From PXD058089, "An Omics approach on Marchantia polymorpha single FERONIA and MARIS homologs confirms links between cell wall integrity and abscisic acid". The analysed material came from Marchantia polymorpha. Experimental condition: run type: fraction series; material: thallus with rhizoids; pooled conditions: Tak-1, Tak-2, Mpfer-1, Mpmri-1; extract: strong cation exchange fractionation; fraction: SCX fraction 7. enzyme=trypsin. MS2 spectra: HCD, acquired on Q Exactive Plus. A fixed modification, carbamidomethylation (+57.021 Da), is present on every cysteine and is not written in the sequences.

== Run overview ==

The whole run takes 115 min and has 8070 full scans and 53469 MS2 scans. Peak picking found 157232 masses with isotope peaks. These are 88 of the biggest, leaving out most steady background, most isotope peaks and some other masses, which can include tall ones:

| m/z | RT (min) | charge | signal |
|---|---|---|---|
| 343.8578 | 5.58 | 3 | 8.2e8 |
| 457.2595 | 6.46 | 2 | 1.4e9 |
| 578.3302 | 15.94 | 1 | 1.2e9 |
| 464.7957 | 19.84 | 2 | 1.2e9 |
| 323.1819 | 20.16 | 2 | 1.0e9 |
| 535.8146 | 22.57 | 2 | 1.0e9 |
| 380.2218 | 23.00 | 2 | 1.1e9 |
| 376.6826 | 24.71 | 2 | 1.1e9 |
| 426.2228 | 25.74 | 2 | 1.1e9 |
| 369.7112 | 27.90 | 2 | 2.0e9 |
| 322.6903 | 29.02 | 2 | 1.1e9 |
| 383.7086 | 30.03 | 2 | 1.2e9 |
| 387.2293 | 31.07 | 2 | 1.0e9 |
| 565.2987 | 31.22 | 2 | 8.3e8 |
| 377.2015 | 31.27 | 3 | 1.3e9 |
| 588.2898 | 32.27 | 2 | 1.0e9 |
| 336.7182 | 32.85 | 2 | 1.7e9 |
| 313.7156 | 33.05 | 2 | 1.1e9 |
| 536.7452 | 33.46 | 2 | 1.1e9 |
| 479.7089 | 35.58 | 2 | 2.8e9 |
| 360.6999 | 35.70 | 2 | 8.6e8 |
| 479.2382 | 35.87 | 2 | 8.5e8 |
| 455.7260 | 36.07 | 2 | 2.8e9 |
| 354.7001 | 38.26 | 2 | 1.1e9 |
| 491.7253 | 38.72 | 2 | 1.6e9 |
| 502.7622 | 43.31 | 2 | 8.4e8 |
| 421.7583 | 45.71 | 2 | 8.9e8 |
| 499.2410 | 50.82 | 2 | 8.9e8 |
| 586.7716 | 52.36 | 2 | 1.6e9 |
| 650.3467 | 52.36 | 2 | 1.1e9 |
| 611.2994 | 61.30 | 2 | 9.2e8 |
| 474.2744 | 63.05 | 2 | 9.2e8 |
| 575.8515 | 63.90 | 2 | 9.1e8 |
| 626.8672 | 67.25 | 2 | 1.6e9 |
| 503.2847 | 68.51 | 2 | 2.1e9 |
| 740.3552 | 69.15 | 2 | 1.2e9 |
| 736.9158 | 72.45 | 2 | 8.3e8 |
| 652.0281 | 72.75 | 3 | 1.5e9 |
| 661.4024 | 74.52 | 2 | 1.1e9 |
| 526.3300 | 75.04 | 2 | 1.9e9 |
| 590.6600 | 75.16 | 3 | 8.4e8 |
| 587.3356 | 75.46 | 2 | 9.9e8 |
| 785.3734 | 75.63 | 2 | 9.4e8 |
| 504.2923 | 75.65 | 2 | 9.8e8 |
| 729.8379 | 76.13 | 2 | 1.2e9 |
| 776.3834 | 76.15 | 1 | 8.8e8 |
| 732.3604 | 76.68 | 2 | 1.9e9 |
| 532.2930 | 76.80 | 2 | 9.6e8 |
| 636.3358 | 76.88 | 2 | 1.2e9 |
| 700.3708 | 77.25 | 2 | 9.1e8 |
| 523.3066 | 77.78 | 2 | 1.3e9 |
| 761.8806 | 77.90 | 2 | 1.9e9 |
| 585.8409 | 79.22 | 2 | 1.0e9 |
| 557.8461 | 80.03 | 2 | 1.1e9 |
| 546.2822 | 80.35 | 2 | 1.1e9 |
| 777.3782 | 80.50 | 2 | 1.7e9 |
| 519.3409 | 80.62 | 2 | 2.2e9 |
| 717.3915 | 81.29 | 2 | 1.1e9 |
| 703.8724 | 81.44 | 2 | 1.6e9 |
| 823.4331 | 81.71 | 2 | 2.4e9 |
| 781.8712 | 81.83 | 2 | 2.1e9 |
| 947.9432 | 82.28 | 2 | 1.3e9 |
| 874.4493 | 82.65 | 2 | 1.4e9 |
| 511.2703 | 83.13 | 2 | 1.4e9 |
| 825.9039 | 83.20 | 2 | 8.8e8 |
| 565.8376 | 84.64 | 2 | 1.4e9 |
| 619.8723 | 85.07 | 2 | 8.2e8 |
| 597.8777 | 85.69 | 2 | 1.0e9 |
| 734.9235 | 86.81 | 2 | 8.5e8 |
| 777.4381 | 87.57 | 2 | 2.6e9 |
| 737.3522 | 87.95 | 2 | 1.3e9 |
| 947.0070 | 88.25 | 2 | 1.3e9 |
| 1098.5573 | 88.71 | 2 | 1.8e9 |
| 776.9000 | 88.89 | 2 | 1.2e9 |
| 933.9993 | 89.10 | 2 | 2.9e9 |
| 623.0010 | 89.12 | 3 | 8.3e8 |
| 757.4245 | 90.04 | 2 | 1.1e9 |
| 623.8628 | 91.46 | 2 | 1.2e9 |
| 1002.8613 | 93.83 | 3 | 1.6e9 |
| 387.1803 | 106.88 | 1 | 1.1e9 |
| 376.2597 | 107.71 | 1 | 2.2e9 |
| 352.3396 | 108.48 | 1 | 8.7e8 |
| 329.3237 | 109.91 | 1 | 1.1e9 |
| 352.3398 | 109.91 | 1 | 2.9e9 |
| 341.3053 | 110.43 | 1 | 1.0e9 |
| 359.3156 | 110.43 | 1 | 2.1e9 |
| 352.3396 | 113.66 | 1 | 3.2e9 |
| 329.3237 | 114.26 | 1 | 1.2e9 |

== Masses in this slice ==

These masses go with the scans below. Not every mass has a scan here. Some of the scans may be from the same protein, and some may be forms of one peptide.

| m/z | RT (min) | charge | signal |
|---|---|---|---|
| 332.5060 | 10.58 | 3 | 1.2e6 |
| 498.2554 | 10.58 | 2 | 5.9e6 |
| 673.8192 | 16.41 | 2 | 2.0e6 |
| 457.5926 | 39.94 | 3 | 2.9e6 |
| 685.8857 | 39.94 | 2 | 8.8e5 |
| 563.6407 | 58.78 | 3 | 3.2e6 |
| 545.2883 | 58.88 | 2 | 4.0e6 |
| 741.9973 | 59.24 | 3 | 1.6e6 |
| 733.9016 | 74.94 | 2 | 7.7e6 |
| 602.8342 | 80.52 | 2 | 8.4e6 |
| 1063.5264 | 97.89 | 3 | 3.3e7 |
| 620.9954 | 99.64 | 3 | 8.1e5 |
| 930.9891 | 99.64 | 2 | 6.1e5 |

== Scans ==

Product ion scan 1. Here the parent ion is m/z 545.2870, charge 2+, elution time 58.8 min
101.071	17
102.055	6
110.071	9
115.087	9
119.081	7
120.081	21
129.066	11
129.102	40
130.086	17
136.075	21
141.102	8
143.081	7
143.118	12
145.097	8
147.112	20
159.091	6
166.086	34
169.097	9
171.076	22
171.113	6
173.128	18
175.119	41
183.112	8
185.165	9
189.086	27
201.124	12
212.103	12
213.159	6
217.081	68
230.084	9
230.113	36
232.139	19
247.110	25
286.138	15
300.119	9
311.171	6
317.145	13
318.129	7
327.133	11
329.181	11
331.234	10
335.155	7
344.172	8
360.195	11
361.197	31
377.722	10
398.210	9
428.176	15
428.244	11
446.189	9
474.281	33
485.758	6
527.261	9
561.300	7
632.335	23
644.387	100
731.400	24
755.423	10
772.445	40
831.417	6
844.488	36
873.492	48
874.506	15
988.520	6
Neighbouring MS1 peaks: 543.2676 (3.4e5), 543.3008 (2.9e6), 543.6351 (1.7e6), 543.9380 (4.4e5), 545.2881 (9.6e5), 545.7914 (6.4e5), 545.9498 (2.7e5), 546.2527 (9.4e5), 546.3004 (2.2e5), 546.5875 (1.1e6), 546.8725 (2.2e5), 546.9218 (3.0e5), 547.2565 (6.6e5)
Best match: TDTQVAIWR 0.99
Assignments: {"y_5": 644.387, "b_2": 217.081, "y_7": 873.492, "y_1": 175.119, "y_6": 772.445, "int TQ": 230.113, "y_3": 474.281, "y_2": 361.197, "a_2": 189.086, "imm(Q)": 101.071, "b_4-H2O": 428.176, "int TQ-H2O": 212.103, "int VA-CO": 143.118, "int TQV": 329.181, "y_7-H2O^2": 428.244, "y_6-NH3": 755.423, "b_3-H2O": 300.119, "b_4": 446.189, "y_2-NH3": 344.172, "b_3": 318.129, "y_8": 988.520, "y_8-H2O^2": 485.758, "imm(W)": 159.091, "int VA": 171.113, "int TQV-H2O": 311.171}

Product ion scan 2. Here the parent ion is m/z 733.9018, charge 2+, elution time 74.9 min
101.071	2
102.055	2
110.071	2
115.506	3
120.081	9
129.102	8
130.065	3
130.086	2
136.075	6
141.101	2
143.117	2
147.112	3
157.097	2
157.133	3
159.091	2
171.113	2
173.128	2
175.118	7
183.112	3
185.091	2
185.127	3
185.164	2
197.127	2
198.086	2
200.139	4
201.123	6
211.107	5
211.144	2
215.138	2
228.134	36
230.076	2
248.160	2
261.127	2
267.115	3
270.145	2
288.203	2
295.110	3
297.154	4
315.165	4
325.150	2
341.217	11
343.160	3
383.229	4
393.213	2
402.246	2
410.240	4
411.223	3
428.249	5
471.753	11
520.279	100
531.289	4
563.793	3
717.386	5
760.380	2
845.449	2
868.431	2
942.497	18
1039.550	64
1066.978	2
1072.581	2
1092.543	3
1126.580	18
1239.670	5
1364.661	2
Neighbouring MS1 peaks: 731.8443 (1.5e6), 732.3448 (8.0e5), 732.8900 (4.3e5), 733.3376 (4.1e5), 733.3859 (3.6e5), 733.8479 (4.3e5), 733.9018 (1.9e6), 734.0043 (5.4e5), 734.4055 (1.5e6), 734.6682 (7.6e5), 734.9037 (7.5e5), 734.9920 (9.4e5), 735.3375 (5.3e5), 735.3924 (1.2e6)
Best match: LNLSPPQSVENLR 0.99
Assignments: {"y_9^2": 520.279, "y_9": 1039.550, "b_2": 228.134, "y_10": 1126.580, "y_8": 942.497, "b_3": 341.217, "y_8^2": 471.753, "y_1": 175.118, "int LS": 201.123, "b_4": 428.249, "y_6": 717.386, "y_11": 1239.670, "b_2-NH3": 211.107, "a_2": 200.139, "int NLS": 315.165, "b_4-H2O": 410.240, "int NLS-H2O": 297.154, "y_4": 531.289, "b_4-NH3": 411.223, "y_10^2": 563.793, "int LS-H2O": 183.112, "int VEN": 343.160, "int SP": 185.091, "imm(Q)": 101.071, "y_3": 402.246, "int SP-CO": 157.097, "int LS-CO": 173.128, "int VEN-H2O": 325.150, "y_7": 845.449, "y_2": 288.203, "imm(E)": 102.055}

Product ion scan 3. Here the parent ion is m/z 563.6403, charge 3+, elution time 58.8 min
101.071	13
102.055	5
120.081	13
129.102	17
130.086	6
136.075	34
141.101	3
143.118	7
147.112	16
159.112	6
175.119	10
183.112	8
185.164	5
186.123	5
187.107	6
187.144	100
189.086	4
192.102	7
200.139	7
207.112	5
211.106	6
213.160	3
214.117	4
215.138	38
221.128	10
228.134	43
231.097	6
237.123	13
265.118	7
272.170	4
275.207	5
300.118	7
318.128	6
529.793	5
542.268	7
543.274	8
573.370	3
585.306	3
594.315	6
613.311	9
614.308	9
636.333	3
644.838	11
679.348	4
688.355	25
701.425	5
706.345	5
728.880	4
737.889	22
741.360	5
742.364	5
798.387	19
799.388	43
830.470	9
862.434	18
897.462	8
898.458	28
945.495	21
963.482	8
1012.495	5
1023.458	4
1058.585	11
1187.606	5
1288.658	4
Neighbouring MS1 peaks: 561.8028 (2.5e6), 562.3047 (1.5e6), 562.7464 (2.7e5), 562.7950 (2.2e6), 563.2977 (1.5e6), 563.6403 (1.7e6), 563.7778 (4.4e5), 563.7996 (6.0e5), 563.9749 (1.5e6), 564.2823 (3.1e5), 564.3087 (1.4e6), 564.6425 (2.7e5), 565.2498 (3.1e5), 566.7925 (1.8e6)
Best match: unknown

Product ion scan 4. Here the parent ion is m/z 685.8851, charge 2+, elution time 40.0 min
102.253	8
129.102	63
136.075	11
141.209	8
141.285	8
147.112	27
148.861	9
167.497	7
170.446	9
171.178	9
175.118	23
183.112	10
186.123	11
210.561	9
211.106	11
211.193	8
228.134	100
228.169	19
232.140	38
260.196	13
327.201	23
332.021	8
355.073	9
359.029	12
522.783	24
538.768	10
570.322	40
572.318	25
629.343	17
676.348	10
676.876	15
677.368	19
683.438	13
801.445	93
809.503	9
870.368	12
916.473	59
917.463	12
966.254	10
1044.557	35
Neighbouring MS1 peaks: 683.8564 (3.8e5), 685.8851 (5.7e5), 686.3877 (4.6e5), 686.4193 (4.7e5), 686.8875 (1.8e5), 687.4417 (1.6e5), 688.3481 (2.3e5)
Best match: LNVKDPTNQTLK 0.99
Assignments: {"b_2": 228.134, "y_7": 801.445, "y_1-H2O": 129.102, "y_8": 916.473, "b_5": 570.322, "y_9": 1044.557, "y_1": 147.112, "y_10^2": 572.318, "y_9^2": 522.783, "b_3": 327.201, "int VK": 228.169, "p-NH3^2": 677.368, "y_11^2": 629.343, "p-H2O^2": 676.876, "y_2": 260.196, "b_2-NH3": 211.106}

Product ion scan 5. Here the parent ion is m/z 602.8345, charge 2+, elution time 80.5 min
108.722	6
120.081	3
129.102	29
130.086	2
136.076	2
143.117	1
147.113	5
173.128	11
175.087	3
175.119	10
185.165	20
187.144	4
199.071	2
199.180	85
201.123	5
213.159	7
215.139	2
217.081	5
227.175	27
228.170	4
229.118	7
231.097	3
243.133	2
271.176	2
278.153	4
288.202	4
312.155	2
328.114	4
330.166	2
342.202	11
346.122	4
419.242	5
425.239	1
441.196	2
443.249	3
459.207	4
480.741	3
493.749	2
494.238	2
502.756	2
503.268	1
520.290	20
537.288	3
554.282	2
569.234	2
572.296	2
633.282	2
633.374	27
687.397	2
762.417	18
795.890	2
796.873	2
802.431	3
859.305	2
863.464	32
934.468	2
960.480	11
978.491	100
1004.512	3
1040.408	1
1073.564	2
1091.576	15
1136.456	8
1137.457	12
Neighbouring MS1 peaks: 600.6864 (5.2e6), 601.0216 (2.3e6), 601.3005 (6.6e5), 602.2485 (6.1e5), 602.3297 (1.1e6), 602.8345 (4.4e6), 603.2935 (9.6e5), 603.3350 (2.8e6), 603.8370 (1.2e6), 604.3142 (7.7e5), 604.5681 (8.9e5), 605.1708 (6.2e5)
Best match: LLDTEITMLR 0.99
Assignments: {"y_8": 978.491, "a_2": 199.180, "y_7": 863.464, "y_5": 633.374, "b_2": 227.175, "y_4": 520.290, "y_6": 762.417, "y_9": 1091.576, "b_3": 342.202, "y_8-H2O": 960.480, "y_1": 175.119, "int LD": 229.118, "y_3": 419.242, "int LD-CO": 201.123, "int DT": 217.081, "int IT-CO": 187.144, "int DTE-H2O": 328.114, "int DTE": 346.122, "int LDTE": 459.207, "y_2": 288.202, "y_8-H2O^2": 480.741, "y_9-H2O^2": 537.288, "int TE": 231.097, "b_4": 443.249, "b_5": 572.296, "b_5-H2O": 554.282, "y_9-H2O": 1073.564, "int IT": 215.139, "y_2-NH3": 271.176, "int EI": 243.133, "int LDT-H2O": 312.155, "int DT-H2O": 199.071, "int LDT": 330.166, "b_4-H2O": 425.239, "y_4-NH3": 503.268}

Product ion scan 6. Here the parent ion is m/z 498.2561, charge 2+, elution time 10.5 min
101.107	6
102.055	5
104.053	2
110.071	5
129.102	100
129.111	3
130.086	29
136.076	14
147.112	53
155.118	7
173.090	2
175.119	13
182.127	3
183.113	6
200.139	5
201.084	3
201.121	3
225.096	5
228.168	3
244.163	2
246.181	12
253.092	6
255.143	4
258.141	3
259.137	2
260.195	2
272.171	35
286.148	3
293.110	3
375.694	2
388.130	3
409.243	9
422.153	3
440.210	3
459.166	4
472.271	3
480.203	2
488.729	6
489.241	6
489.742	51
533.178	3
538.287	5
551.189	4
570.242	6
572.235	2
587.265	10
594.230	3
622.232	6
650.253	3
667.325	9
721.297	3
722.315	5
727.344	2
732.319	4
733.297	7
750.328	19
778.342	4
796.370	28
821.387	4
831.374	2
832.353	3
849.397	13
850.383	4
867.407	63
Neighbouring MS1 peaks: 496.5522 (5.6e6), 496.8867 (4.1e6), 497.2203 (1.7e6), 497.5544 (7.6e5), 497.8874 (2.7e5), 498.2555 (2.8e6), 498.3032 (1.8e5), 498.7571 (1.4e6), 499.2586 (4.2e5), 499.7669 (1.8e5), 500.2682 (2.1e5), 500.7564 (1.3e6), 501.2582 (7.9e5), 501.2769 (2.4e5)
Best match: KAEEEYVK 0.99
Assignments: {"y_1-H2O": 129.102, "y_7": 867.407, "y_1": 147.112, "p-NH3^2": 489.742, "y_1-NH3": 130.086, "y_6": 796.370, "b_6": 750.328, "imm(Y)": 136.076, "b_7": 849.397, "y_2": 246.181, "b_5": 587.265, "y_5": 667.325, "y_3": 409.243, "b_6-NH3": 733.297, "b_2-NH3": 183.113, "a_1": 101.107, "b_5-NH3": 570.242, "b_2": 200.139, "y_4": 538.287, "imm(E)": 102.055, "y_7-NH3": 850.383, "b_6-H2O": 732.319, "int AE": 201.084, "int EY": 293.110, "y_2-H2O": 228.168, "int EEY": 422.153, "b_2-H2O": 182.127, "b_4-H2O": 440.210, "int AE-CO": 173.090}

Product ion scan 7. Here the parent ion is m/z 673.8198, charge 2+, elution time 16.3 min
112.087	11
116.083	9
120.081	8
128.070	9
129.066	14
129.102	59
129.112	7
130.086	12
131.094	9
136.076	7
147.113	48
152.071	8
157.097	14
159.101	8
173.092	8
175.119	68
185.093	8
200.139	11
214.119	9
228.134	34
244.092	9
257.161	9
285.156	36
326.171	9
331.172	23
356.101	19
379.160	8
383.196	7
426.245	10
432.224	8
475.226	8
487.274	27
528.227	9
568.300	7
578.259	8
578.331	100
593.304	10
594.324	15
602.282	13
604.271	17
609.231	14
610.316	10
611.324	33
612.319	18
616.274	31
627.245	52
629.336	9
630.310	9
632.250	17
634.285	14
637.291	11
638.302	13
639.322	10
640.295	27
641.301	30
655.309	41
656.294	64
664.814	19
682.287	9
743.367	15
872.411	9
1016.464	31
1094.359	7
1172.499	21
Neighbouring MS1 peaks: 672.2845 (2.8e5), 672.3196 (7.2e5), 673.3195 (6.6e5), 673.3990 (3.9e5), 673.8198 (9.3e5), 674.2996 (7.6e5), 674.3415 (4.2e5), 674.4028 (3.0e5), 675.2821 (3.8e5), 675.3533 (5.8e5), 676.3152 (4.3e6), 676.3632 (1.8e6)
Best match: SSRPLSDEANDR 0.80
Assignments: {"y_1": 175.119, "y_9": 1016.464, "b_3": 331.172, "p-H2O^2": 664.814, "y_5": 604.271, "b_7": 743.367, "imm(R-NH3)": 112.087, "b_8": 872.411, "y_4": 475.226, "imm(R)": 129.112}

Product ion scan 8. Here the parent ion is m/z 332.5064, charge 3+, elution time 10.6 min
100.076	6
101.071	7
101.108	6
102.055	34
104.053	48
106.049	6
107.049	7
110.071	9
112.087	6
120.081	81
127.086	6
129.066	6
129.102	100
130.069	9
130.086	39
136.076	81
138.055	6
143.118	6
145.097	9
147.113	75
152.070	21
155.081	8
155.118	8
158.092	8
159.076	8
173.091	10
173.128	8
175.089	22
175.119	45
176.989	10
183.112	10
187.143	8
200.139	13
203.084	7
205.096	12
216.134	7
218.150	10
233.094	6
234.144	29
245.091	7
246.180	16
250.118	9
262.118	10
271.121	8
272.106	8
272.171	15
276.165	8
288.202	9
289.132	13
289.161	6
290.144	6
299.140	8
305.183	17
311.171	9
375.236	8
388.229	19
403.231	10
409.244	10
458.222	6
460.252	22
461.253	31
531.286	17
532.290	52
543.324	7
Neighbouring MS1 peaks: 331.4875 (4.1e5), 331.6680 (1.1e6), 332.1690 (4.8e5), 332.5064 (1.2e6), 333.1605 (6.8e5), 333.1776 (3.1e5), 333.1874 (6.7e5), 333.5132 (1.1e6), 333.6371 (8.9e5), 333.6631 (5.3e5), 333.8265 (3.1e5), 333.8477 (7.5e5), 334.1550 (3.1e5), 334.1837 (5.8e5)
The same neutral mass as scan 6, at another charge and at about the same time. Shared peaks include scan 6's b_2, y_1, y_2 and y_3.
Best match: KAEEEYVK 0.98
Assignments: {"y_1-H2O": 129.102, "imm(Y)": 136.076, "y_1": 147.113, "y_1-NH3": 130.086, "imm(E)": 102.055, "y_2": 246.180, "b_2": 200.139, "y_3": 409.244, "b_2-NH3": 183.112, "b_3-H2O": 311.171, "b_4": 458.222, "a_1": 101.108}

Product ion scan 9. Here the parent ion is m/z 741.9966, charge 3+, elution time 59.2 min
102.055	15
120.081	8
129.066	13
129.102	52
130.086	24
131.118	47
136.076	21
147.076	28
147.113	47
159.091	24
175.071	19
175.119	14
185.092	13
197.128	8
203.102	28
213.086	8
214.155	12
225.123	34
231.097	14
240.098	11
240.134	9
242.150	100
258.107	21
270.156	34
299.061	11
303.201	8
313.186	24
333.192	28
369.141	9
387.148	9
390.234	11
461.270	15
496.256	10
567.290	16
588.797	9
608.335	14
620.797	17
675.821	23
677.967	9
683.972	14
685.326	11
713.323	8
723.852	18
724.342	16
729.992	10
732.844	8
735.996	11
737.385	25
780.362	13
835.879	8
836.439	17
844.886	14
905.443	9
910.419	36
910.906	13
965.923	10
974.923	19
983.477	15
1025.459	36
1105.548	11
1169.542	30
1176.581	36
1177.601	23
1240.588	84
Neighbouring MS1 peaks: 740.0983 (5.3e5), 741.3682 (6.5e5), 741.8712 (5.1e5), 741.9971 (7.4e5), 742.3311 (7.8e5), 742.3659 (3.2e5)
Best match: SSTEMEKYDKDDEVAYWK 0.99
Assignments: {"y_1-H2O": 129.102, "y_1": 147.113, "y_7": 910.419, "y_8": 1025.459, "y_2": 333.192, "a_2": 147.076, "imm(W)": 159.091, "y_1-NH3": 130.086, "b_3-H2O": 258.107, "imm(Y)": 136.076, "b_2": 175.071, "y_15^2": 974.923, "y_4": 567.290, "imm(E)": 102.055, "y_16^3": 683.972, "y_13^2": 844.886, "y_12^2": 780.362, "p-H2O^3": 735.996, "y_3": 496.256, "y_15-H2O^2": 965.923, "b_4-H2O": 387.148, "y_13-H2O^2": 835.879}

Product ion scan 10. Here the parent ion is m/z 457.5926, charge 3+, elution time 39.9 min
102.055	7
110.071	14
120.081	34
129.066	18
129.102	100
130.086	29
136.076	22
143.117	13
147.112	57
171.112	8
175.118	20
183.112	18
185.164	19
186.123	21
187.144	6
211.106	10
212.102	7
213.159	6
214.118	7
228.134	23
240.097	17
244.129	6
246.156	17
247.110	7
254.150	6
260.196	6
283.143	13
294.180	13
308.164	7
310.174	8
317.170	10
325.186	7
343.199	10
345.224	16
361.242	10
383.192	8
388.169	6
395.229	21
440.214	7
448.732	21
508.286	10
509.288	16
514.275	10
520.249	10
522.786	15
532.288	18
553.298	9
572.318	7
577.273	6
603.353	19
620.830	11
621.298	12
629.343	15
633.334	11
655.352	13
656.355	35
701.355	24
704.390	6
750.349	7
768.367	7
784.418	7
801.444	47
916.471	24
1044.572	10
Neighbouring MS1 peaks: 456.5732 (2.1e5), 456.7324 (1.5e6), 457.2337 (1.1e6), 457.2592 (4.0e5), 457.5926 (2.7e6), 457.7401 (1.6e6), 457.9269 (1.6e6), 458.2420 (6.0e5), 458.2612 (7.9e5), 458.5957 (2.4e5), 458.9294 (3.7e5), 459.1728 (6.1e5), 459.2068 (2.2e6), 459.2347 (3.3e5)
Same neutral mass as scan 4, at another charge and at about the same time. The peaks in common include scan 4's y_1, y_2, y_7, y_8, y_9, y_9^2, y_10^2 and y_11^2.
Best match: LNVKDPTNQTLK 0.99
Assignments: {"y_1-H2O": 129.102, "y_1": 147.112, "y_7": 801.444, "y_1-NH3": 130.086, "y_8": 916.471, "b_2": 228.134, "y_9^2": 522.786, "y_11^2": 629.343, "y_11-NH3^2": 620.830, "y_9-NH3^2": 514.275, "b_2-NH3": 211.106, "int VKD": 343.199, "y_9": 1044.572, "y_3": 361.242, "b_5-NH3": 553.298, "b_3-NH3": 310.174, "y_10^2": 572.318, "b_6-H2O^2": 325.186, "y_7-NH3": 784.418, "y_2": 260.196, "y_6": 704.390}

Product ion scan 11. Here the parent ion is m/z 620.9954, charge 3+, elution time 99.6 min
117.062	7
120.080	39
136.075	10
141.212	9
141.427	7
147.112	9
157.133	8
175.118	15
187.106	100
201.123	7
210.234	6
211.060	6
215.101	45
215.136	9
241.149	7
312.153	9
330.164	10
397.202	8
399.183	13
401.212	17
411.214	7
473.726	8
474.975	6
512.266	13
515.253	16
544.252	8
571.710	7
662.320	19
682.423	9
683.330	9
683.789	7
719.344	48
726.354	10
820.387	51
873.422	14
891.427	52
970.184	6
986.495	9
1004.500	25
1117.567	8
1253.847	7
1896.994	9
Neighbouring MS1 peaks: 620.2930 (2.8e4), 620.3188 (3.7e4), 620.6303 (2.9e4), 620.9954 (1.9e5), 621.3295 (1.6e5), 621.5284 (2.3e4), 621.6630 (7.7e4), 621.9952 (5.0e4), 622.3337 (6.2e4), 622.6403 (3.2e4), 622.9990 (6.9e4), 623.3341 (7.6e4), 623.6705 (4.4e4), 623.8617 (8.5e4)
Best match: DVLTDLSLIATGFNPER 0.99
Assignments: {"a_2": 187.106, "y_8": 891.427, "y_7": 820.387, "y_6": 719.344, "b_2": 215.101, "imm(F)": 120.080, "y_9": 1004.500, "y_5": 662.320, "y_3": 401.212, "y_4": 515.253, "y_1": 175.118, "y_8-H2O": 873.422, "int LTD": 330.164, "b_7-H2O": 726.354, "y_9-H2O": 986.495, "int LT": 215.136, "int LTD-H2O": 312.153, "b_5": 544.252, "int LS": 201.123}

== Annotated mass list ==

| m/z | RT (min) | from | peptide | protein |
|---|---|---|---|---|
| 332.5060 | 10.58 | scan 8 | KAEEEYVK | C2 domain-containing protein (A0A176VCT9) |
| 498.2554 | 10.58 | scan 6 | KAEEEYVK | C2 domain-containing protein (A0A176VCT9) |
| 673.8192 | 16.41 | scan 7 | SSRPLSDEANDR (uncertain) | C2 domain-containing protein (A0A176VCT9), if the peptide is right |
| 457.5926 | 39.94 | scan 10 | LNVKDPTNQTLK | C2 domain-containing protein (A0A176VCT9) |
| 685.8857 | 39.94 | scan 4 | LNVKDPTNQTLK | C2 domain-containing protein (A0A176VCT9) |
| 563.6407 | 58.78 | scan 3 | no label | - |
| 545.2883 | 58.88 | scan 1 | TDTQVAIWR | C2 domain-containing protein (A0A176VCT9) |
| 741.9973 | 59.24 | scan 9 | SSTEMEKYDKDDEVAYWK | C2 domain-containing protein (A0A176VCT9) |
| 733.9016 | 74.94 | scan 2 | LNLSPPQSVENLR | C2 domain-containing protein (A0A176VCT9) |
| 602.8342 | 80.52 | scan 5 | LLDTEITMLR | C2 domain-containing protein (A0A176VCT9) |
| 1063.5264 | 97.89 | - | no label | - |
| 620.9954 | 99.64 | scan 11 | DVLTDLSLIATGFNPER | C2 domain-containing protein (A0A176VCT9) |
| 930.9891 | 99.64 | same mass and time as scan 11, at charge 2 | DVLTDLSLIATGFNPER | C2 domain-containing protein (A0A176VCT9) |

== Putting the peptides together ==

- Scans 1, 2, 4, 5, 6, 8, 9, 10 and 11: 7 peptides of C2 domain-containing protein (AXG93_1783s1160, A0A176VCT9). These scans cover residues 202-213, 384-401, 444-451, 486-498, 602-610, 631-647 and 829-838 of its 945 residues. Scan 7 may belong here too.